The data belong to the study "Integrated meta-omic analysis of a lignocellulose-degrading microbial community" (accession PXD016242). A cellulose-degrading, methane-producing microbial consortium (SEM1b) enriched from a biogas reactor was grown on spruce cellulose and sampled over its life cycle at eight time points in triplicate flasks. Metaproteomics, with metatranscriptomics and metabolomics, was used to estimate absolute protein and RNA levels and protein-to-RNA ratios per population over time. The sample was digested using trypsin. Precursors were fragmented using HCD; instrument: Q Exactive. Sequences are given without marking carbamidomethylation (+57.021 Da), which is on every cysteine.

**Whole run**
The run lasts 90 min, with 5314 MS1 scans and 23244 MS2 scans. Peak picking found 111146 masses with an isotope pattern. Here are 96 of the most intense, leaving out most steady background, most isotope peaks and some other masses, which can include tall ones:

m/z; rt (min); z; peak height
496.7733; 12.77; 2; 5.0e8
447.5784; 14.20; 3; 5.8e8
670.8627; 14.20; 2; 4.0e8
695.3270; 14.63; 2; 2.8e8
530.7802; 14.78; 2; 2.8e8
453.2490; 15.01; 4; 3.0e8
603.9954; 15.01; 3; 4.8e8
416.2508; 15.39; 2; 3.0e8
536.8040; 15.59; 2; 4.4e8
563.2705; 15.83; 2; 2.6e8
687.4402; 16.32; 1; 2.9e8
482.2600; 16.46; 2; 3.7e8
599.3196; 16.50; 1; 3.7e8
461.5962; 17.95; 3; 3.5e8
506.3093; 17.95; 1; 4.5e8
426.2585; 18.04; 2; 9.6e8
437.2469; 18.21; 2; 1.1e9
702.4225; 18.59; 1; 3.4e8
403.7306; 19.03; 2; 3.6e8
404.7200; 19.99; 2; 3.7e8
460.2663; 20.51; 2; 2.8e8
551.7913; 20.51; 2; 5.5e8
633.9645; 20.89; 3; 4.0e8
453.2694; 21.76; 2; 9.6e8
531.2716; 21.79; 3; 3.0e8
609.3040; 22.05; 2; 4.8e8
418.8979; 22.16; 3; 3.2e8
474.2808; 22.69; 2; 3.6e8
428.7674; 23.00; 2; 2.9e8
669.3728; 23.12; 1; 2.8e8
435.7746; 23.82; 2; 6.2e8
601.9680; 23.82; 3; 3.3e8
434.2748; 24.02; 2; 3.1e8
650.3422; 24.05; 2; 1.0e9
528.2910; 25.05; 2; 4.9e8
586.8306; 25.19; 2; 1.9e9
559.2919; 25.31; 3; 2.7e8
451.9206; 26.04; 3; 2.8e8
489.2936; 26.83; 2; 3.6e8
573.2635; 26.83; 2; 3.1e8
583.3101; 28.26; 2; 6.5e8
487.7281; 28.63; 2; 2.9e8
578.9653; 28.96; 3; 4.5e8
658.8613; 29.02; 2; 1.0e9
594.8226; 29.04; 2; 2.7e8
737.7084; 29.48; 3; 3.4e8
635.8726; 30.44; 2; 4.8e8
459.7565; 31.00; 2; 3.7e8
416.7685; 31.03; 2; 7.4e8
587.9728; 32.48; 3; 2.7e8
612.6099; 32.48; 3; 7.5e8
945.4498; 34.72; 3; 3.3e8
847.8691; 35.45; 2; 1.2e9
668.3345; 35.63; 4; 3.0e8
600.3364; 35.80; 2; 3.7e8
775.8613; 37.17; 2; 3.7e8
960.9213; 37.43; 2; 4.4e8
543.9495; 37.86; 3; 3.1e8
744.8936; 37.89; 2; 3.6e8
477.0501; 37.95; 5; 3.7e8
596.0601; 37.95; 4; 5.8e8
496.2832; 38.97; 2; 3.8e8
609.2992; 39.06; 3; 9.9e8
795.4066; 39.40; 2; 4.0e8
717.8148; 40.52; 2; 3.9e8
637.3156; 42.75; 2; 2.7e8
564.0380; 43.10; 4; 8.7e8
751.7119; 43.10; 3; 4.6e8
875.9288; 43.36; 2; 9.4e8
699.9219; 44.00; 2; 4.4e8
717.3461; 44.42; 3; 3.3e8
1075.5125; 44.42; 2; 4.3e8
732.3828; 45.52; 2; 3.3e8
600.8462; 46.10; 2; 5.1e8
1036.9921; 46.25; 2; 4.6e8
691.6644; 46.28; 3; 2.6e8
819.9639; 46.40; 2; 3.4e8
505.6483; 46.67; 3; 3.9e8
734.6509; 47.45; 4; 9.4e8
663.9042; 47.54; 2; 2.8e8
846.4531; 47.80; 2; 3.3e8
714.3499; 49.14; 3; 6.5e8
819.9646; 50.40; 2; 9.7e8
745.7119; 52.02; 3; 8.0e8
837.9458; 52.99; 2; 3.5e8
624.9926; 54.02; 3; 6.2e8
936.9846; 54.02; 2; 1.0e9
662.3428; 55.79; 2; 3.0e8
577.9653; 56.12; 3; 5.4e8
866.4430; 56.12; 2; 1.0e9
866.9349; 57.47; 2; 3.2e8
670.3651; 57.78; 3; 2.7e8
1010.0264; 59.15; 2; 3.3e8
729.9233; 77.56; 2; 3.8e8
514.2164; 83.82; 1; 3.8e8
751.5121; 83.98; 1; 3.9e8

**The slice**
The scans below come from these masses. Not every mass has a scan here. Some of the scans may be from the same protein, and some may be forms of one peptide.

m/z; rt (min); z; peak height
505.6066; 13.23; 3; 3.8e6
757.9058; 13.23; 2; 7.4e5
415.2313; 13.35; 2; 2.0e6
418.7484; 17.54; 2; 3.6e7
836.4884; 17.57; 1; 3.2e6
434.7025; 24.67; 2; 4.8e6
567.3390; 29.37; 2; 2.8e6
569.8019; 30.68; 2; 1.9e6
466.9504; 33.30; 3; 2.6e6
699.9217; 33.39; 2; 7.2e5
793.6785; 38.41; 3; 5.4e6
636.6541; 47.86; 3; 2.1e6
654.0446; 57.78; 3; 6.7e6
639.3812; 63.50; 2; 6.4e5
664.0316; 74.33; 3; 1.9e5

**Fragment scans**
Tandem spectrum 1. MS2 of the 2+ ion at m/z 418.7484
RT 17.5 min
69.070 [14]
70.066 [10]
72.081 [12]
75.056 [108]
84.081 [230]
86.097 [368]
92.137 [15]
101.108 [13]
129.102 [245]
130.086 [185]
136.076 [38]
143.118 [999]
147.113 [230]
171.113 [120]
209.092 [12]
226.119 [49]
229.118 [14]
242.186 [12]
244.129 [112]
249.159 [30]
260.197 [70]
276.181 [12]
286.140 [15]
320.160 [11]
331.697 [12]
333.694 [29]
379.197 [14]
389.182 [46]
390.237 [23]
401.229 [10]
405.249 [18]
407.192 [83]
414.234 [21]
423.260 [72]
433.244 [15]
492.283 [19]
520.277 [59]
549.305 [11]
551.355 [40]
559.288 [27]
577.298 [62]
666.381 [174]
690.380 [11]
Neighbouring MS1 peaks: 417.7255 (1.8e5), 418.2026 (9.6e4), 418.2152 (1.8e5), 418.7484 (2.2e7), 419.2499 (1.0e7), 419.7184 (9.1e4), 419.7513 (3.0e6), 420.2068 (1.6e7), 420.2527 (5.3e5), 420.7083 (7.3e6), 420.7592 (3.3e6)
Interpreted peaks: y1 147.11, y2 260.20, y3 423.26, y4 551.36, y4++ 276.18, y5 666.38, y5++ 333.69, y6++ 390.24, b2 171.11, b3 286.14, b4 414.23, b5 577.30, b6 690.38, y1-H2O 129.10, y1-NH3 130.09, y2-H2O 242.19, y3-H2O 405.25, b5-H2O 559.29, a2 143.12, a5 549.31, int. ID 229.12, int. DK 244.13, int. DKY 407.19, int. IDKY 520.28, Imm-K-NH3 84.08, Imm-L/I 86.10, Imm-K 101.11, Imm-Y 136.08
Call: GIDKYIK - secure, 99%
Source protein: Sulfide dehydrogenase (Flavoprotein) subunit SudA (SAMN05660923_01988, A0A1H3A538, Tepidimicrobium xylanilyticum)

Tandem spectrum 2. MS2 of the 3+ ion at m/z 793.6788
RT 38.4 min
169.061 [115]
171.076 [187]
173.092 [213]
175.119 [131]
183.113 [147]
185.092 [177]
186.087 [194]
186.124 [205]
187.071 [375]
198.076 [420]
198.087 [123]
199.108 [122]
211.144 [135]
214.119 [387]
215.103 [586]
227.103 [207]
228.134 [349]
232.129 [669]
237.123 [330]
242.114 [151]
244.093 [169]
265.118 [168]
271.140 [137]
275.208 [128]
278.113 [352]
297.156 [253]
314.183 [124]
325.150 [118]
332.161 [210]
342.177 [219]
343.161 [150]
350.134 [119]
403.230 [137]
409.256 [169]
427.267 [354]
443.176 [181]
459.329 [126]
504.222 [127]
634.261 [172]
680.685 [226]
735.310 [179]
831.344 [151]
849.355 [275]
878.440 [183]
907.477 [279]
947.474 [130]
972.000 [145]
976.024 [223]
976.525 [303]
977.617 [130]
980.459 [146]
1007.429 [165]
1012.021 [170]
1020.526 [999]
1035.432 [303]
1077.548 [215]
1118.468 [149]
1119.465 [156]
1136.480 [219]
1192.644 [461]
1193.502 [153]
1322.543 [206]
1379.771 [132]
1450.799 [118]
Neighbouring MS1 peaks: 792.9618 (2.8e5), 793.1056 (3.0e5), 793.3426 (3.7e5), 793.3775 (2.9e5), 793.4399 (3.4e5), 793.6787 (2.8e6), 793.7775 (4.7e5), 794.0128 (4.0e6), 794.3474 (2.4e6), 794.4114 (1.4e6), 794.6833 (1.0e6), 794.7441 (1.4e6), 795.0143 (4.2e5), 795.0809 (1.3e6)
Interpreted peaks: -
Call: unidentified

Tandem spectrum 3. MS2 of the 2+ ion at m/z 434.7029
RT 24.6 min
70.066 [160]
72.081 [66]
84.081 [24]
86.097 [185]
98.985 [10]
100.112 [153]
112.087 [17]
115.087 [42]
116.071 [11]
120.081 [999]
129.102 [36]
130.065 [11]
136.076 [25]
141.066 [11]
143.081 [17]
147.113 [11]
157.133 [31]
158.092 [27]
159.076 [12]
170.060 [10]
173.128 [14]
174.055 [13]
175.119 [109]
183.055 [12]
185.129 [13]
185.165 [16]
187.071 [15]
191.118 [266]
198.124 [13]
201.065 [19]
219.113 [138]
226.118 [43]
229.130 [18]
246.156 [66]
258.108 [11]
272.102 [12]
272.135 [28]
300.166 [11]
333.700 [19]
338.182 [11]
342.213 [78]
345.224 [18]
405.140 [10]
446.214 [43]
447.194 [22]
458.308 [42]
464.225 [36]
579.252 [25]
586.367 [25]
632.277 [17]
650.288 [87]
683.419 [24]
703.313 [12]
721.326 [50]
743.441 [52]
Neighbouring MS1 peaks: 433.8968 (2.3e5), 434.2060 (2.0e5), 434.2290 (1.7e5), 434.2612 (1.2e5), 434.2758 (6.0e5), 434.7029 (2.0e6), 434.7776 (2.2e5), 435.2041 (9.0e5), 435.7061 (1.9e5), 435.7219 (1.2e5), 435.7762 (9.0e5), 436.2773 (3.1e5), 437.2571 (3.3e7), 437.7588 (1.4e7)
Interpreted peaks: y1 175.12, y2 246.16, y3 464.23, y4 579.25, y5 650.29, y6 721.33, b2 219.11, y1-NH3 158.09, y2-NH3 229.13, y3-H2O 446.21, y3-NH3 447.19, y5-H2O 632.28, y6-H2O 703.31, a2 191.12, int. AA-CO 115.09, int. AA 143.08, int. AD-CO 159.08, int. AD 187.07, int. AAD 258.11, int. ADW(+31.99) 405.14, Imm-R-NH3 112.09, Imm-F 120.08
Call: FAADW(+31.99)AR - probable, 90%
Source protein: Sulfide dehydrogenase (Flavoprotein) subunit SudA (SAMN05660923_01988, A0A1H3A538, Tepidimicrobium xylanilyticum)

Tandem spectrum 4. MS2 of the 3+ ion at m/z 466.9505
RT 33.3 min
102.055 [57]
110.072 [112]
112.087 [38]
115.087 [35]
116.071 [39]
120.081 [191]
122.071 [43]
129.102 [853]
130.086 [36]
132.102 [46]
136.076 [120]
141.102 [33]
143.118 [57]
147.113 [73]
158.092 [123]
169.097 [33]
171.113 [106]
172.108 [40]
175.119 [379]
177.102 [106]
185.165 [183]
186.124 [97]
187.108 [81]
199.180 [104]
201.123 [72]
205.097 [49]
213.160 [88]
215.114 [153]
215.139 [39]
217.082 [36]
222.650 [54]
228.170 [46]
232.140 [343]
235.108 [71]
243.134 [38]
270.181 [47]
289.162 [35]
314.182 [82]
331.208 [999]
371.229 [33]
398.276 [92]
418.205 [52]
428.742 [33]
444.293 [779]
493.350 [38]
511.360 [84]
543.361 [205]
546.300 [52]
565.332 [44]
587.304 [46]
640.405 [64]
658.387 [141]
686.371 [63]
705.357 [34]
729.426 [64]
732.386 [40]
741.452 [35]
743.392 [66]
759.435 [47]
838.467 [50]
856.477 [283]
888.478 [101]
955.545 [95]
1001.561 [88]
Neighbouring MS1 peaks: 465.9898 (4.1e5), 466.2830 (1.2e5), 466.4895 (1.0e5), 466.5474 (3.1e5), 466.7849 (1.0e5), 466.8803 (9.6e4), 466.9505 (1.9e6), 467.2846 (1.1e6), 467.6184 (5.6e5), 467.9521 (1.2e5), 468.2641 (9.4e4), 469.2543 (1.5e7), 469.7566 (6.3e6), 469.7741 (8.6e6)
Interpreted peaks: y1 175.12, y2 232.14, y3 331.21, y4 444.29, y4++ 222.65, y5 543.36, y6 658.39, y7 759.44, y8 888.48, y9 1001.56, y10++ 565.33, b2 171.11, b3 270.18, b4 398.28, b5 511.36, b6 640.41, b7 741.45, b7++ 371.23, b8 856.48, b8++ 428.74, b9 955.55, y1-NH3 158.09, y2-NH3 215.11, y3-NH3 314.18, b5-H2O 493.35, b8-H2O 838.47, a2 143.12, int. VI-CO 185.17, int. VI 213.16, int. IE-CO 215.14, int. TN(+0.98) 217.08, int. VK 228.17, int. IE 243.13, Imm-E 102.06, Imm-R-NH3 112.09
Call: LGVKIETN(+0.98)VIVGR - secure, 99%
Source protein: Sulfide dehydrogenase (Flavoprotein) subunit SudA (SAMN05660923_01988, A0A1H3A538, Tepidimicrobium xylanilyticum)

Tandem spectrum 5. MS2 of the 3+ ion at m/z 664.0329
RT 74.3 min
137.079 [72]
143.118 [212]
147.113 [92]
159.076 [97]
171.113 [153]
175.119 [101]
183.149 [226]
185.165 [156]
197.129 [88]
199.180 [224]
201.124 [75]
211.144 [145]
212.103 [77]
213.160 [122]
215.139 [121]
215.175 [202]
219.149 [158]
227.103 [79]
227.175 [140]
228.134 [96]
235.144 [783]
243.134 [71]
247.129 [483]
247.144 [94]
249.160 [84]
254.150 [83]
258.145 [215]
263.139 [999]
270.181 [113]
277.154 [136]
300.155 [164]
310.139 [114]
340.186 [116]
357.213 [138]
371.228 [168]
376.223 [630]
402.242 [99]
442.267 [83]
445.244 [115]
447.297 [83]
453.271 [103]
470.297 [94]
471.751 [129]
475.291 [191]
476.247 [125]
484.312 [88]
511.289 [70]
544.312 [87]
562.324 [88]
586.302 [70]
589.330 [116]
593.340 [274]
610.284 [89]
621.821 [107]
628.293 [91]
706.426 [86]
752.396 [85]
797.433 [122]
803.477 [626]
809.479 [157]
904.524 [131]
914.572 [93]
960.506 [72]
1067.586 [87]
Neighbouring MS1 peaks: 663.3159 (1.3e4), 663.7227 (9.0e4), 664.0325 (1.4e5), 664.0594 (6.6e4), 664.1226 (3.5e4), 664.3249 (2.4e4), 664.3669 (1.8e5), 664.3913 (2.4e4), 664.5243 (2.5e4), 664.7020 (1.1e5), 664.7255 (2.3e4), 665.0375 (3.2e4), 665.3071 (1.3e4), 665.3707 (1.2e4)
Interpreted peaks: -
Call: not identified

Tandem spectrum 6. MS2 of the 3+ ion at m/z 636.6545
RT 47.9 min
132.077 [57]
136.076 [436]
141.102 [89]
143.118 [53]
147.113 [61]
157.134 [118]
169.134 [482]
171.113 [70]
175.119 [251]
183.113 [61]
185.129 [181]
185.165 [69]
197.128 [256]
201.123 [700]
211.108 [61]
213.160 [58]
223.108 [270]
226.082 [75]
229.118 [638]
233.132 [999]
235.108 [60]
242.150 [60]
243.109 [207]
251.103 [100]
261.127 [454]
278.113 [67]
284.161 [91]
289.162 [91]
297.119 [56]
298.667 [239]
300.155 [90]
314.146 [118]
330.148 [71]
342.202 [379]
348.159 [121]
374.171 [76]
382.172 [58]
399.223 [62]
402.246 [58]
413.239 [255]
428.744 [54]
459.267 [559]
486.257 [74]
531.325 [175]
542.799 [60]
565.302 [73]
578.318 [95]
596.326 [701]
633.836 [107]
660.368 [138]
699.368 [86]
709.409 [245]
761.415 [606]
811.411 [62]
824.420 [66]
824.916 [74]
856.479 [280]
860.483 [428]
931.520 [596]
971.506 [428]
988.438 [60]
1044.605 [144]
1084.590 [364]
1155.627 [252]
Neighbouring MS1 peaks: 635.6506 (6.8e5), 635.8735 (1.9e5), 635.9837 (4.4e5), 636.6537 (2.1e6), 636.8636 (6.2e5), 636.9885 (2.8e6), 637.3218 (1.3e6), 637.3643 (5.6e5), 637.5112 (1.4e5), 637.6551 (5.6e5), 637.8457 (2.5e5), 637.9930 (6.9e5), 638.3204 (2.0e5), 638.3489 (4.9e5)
Interpreted peaks: y1 175.12, y2 289.16, y3 402.25, y4 459.27, y5 596.33, y5++ 298.67, y6 709.41, y7 856.48, y7++ 428.74, y8 971.51, y8++ 486.26, y9 1084.59, y9++ 542.80, y10 1155.63, y10++ 578.32, y12++ 699.37, y14++ 824.42, b2 261.13, b3 348.16, y11-NH3++ 633.84, b2-CH4SO 197.13, b3-CH4SO 284.16, b3-H2O 330.15, a2 233.13, int. GL-CO 143.12, int. AL-CO 157.13, int. GL 171.11, int. LS-H2O 183.11, int. AL 185.13, int. LS 201.12, int. SY-CO 223.11, int. LD 229.12, int. NQ 243.11, int. SY 251.10, int. YN 278.11, int. ALD 300.16, int. NQA 314.15, Imm-Y 136.08, y14++ isotope 824.92
Call: M(+15.99)LSYNQALDFIHGLNR - secure, 99%
Source protein: Dihydrofolate synthase/folylpolyglutamate synthase (TEPIRE1_1613, U4QL06, Tepidanaerobacter acetatoxydans)

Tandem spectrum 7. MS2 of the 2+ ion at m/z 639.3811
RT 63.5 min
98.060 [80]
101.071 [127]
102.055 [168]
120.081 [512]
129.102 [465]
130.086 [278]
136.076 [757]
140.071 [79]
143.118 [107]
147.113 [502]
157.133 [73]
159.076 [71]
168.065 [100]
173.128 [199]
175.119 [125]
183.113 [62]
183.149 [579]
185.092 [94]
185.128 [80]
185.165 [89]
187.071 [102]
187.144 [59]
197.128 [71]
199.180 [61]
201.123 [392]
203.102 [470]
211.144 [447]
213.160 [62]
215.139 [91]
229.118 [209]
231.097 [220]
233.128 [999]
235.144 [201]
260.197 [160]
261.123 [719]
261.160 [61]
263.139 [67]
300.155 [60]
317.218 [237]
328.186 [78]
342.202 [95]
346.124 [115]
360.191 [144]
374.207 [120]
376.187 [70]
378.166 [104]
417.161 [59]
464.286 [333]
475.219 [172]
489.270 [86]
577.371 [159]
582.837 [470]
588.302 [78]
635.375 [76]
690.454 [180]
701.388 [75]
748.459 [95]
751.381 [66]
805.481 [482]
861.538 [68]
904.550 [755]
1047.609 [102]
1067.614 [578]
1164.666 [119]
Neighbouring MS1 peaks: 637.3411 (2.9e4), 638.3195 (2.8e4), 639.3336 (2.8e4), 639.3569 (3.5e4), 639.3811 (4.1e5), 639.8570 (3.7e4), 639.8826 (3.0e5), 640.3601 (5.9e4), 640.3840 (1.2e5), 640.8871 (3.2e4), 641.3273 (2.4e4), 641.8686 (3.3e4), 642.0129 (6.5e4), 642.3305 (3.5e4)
Interpreted peaks: y1 147.11, y2 260.20, y3 317.22, y4 464.29, y5 577.37, y6 690.45, y7 805.48, y8 904.55, y9 1067.61, y10 1164.67, y10++ 582.84, b2 211.14, b3 374.21, b5 588.30, b6 701.39, y1-H2O 129.10, y1-NH3 130.09, a2 183.15, int. DI-CO 201.12, int. DI 229.12, int. PY-CO 233.13, int. YV-CO 235.14, int. PY 261.12, int. LF 261.16, int. YV 263.14, int. VDI 328.19, int. DIL 342.20, int. PYV 360.19, int. YVD 378.17, int. PYVD 475.22, int. DILF 489.27, Imm-F 120.08, Imm-Y 136.08
Call: LPYVDILFGIK - secure, 99%
Source protein: tRNA-2-methylthio-N(6)-dimethylallyladenosine synthase (miaB, F4LUD5, Tepidanaerobacter acetatoxydans)
Looks chimeric with: TEDALIDFLLK/2 at m/z 639.36, with b2 231.10, b3 346.12, b4 417.16, y5 635.38, y6 748.46, y7 861.54, y9 1047.61

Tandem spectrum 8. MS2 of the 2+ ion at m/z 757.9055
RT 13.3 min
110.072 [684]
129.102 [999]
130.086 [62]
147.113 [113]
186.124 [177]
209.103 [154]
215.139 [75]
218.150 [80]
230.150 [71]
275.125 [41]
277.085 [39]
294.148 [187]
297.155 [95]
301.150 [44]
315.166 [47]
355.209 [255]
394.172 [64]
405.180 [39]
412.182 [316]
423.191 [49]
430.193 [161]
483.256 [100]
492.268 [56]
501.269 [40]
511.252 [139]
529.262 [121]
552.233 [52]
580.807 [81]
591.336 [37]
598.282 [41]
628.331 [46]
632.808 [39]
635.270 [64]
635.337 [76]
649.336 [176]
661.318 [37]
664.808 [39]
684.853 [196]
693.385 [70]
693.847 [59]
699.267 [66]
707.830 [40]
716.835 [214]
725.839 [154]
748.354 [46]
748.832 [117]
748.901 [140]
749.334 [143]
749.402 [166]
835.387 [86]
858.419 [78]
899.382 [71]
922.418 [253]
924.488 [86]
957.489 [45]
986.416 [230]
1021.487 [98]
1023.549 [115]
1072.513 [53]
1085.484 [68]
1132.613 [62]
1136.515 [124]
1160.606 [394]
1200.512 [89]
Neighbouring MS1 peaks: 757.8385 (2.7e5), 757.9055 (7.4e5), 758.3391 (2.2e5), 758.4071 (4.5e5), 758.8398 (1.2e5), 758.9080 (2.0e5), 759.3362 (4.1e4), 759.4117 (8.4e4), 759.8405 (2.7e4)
Interpreted peaks: y1 147.11, y2 218.15, y3 355.21, y4 492.27, y5 591.34, y12++ 693.39, b9 1023.55, b10 1160.61, b10++ 580.81, b11++ 649.34, b12++ 684.85, y1-H2O 129.10, y1-NH3 130.09, y11-NH3++ 628.33, a2 215.14, a10 1132.61, p-H2O++ 748.90, Imm-H 110.07, p-H2O++ isotope 749.40
Call: ELPARVEEVHHAK - secure, 99%
Source protein: Sulfide dehydrogenase (Flavoprotein) subunit SudA (SAMN05660923_01988, A0A1H3A538, Tepidimicrobium xylanilyticum)
Looks chimeric with: EGKDVSSLM(+15.99)EEM(+15.99)K/2 at m/z 757.84, with y2 294.15, b3 315.17, y3 423.19, b4 430.19, b5 529.26, y4 552.23, y5 699.27, y7 899.38, y8 986.42, y9 1085.48, y10 1200.51

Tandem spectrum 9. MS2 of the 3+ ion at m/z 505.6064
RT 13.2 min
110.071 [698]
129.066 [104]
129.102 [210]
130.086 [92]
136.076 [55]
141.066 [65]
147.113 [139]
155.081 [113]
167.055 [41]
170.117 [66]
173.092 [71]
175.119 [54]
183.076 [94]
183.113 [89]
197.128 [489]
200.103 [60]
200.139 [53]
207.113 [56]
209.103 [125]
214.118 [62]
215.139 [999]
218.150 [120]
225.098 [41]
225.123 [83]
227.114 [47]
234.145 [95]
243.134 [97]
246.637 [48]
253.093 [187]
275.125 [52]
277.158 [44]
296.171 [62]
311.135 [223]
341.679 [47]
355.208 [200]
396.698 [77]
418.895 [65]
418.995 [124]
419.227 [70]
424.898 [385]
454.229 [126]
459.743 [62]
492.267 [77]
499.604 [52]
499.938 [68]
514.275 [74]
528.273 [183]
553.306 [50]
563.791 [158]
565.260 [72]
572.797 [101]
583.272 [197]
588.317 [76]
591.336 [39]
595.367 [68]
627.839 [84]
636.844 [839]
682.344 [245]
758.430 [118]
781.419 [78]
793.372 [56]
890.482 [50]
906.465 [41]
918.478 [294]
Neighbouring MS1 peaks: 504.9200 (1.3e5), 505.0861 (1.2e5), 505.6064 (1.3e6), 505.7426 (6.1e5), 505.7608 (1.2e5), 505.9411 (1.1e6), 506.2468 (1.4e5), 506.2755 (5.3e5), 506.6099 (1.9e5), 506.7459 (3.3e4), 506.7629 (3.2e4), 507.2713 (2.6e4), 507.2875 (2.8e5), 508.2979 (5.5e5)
The same neutral mass as scan 8, in a different charge state and at about the same time. Recurring here: scan 8's y1, y2, y3, y4 and y5.
Interpreted peaks: y1 147.11, y2 218.15, y3 355.21, y4 492.27, y4++ 246.64, y5 591.34, y5++ 296.17, y10++ 588.32, y11++ 636.84, y11+++ 424.90, b2 243.13, y1-H2O 129.10, y1-NH3 130.09, y2-H2O 200.14, y11-H2O++ 627.84, b2-H2O 225.12, b8-H2O 906.47, b8-NH3++ 454.23, a2 215.14, p-H2O+++ 499.60, int. HA 209.10, int. HH 275.13, int. PARVE 553.31, Imm-H 110.07, p-H2O+++ isotope 499.94
Call: ELPARVEEVHHAK - secure, 99%
Source protein: Sulfide dehydrogenase (Flavoprotein) subunit SudA (SAMN05660923_01988, A0A1H3A538, Tepidimicrobium xylanilyticum)

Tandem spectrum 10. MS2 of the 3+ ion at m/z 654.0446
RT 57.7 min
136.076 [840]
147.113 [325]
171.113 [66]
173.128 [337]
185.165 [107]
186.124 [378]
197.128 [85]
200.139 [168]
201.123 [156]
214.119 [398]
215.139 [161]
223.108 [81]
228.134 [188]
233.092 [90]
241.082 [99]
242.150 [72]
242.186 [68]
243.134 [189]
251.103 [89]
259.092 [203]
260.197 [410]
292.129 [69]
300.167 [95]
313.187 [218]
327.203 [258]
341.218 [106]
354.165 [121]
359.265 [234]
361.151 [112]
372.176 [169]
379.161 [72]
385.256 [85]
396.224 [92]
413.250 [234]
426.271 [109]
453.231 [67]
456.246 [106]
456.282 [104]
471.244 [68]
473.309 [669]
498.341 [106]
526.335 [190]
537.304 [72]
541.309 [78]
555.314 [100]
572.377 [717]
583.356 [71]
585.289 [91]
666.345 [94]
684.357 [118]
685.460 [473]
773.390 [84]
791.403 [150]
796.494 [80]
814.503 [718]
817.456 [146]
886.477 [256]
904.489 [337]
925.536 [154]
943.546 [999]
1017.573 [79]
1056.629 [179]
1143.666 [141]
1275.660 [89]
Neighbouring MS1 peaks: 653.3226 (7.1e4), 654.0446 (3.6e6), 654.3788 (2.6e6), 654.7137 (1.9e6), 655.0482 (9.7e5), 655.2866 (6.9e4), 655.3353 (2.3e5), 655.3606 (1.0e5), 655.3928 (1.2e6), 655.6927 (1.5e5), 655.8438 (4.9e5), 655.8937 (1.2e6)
Interpreted peaks: -
Call: not identified

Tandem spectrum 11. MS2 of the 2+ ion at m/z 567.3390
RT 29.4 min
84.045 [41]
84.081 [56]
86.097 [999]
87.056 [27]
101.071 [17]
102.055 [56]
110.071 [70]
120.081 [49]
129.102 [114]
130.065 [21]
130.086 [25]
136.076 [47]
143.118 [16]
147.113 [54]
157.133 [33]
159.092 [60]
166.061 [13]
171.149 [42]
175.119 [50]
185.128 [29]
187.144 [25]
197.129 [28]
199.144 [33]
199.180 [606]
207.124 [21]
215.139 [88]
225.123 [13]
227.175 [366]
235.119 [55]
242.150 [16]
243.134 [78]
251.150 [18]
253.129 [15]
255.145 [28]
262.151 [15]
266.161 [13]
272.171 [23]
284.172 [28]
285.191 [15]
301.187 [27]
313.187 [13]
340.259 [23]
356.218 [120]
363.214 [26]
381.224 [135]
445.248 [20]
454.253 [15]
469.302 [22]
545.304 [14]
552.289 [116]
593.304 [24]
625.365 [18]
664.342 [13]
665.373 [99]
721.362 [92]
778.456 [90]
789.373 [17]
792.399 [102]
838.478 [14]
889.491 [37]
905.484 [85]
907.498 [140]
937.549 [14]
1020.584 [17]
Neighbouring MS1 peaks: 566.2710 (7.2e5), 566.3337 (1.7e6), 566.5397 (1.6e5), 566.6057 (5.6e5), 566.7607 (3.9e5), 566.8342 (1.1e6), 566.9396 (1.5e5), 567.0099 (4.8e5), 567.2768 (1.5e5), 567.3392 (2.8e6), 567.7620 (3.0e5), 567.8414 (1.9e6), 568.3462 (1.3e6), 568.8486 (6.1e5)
Interpreted peaks: y1 147.11, y2 284.17, y3 381.22, y5 552.29, y6 665.37, y7 778.46, y8 907.50, y8++ 454.25, y9 1020.58, b2 227.18, b3 356.22, b4 469.30, y1-H2O 129.10, y1-NH3 130.09, y2-H2O 266.16, y3-H2O 363.21, y8-H2O 889.49, y8-H2O++ 445.25, a2 199.18, int. PH-CO 207.12, int. LE-CO 215.14, int. LE-H2O 225.12, int. PH 235.12, int. LE 243.13, Imm-E-H2O 84.05, Imm-K-NH3 84.08, Imm-L/I 86.10, Imm-N 87.06, Imm-E 102.06, Imm-H 110.07
Call: LLEILGNPHK - secure, 99%
Source protein: Dihydrofolate synthase/folylpolyglutamate synthase (TEPIRE1_1613, U4QL06, Tepidanaerobacter acetatoxydans)
Looks chimeric with: LIIAGASAYPR/2 at m/z 566.33, with y1 175.12, y2 272.17, b3 340.26, y5 593.30, y6 664.34, y7 721.36, y8 792.40, y9 905.48

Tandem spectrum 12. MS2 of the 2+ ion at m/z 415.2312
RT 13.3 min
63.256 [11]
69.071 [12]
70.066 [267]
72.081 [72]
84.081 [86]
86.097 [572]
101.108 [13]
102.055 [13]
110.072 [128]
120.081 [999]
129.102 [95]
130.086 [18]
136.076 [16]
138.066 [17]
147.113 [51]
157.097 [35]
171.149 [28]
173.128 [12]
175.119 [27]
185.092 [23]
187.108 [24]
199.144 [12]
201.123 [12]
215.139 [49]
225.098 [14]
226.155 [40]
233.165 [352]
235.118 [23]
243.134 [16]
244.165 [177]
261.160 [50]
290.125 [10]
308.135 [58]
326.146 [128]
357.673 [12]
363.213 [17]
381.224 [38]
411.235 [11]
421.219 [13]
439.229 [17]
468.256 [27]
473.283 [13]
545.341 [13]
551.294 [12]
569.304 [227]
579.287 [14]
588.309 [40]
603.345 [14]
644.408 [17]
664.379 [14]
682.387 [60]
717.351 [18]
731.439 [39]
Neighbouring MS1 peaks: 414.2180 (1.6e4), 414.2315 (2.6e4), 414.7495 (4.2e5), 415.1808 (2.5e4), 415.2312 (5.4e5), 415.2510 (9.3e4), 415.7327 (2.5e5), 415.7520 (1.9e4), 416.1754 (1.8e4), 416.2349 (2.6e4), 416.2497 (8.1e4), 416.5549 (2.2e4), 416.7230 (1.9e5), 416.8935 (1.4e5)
Interpreted peaks: y1 147.11, y2 244.17, y3 381.22, y4 468.26, y5 569.30, y6 682.39, b2 261.16, y1-H2O 129.10, y1-NH3 130.09, y2-H2O 226.16, y3-H2O 363.21, y5-H2O 551.29, y6-H2O 664.38, a2 233.17, int. IT 215.14, int. SH 225.10, int. HP 235.12, int. TSH-H2O 308.14, int. TSH 326.15, int. ITSH 439.23, Imm-P 70.07, Imm-K-NH3 84.08, Imm-L/I 86.10, Imm-K 101.11, Imm-H 110.07, Imm-F 120.08
Call: FITSHPK - secure, 98%
Source protein: tRNA-2-methylthio-N(6)-dimethylallyladenosine synthase (miaB, F4LUD5, Tepidanaerobacter acetatoxydans)

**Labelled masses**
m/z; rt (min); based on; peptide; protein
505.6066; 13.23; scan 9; ELPARVEEVHHAK; Sulfide dehydrogenase (Flavoprotein) subunit SudA (A0A1H3A538)
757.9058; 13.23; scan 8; ELPARVEEVHHAK; Sulfide dehydrogenase (Flavoprotein) subunit SudA (A0A1H3A538)
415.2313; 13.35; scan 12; FITSHPK; miaB
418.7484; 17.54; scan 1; GIDKYIK; Sulfide dehydrogenase (Flavoprotein) subunit SudA (A0A1H3A538)
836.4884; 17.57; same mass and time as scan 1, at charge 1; GIDKYIK; Sulfide dehydrogenase (Flavoprotein) subunit SudA (A0A1H3A538)
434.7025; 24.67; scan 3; FAADW(+31.99)AR; Sulfide dehydrogenase (Flavoprotein) subunit SudA (A0A1H3A538)
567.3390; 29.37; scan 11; LLEILGNPHK; Dihydrofolate synthase/folylpolyglutamate synthase (U4QL06)
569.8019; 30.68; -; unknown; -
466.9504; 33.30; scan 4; LGVKIETN(+0.98)VIVGR; Sulfide dehydrogenase (Flavoprotein) subunit SudA (A0A1H3A538)
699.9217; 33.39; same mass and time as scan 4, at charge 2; LGVKIETN(+0.98)VIVGR; Sulfide dehydrogenase (Flavoprotein) subunit SudA (A0A1H3A538)
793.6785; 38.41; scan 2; unknown; -
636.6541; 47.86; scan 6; M(+15.99)LSYNQALDFIHGLNR; Dihydrofolate synthase/folylpolyglutamate synthase (U4QL06)
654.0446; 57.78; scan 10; unknown; -
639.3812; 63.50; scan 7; LPYVDILFGIK; miaB
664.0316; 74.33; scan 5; unknown; -

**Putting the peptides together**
- Scans 1, 3, 4, 8 and 9: 4 peptides of Sulfide dehydrogenase (Flavoprotein) subunit SudA (SAMN05660923_01988, A0A1H3A538, Tepidimicrobium xylanilyticum). These scans cover residues 118-124, 202-214, 315-327 and 452-458 of its 467 residues.
- Scans 6 and 11: 2 peptides of Dihydrofolate synthase/folylpolyglutamate synthase (TEPIRE1_1613, U4QL06, Tepidanaerobacter acetatoxydans). These scans cover residues 7-22 and 35-44 of its 466 residues.
- Scans 7 and 12: 2 peptides of tRNA-2-methylthio-N(6)-dimethylallyladenosine synthase (miaB, F4LUD5, Tepidanaerobacter acetatoxydans). These scans cover residues 95-105 and 232-238 of its 437 residues.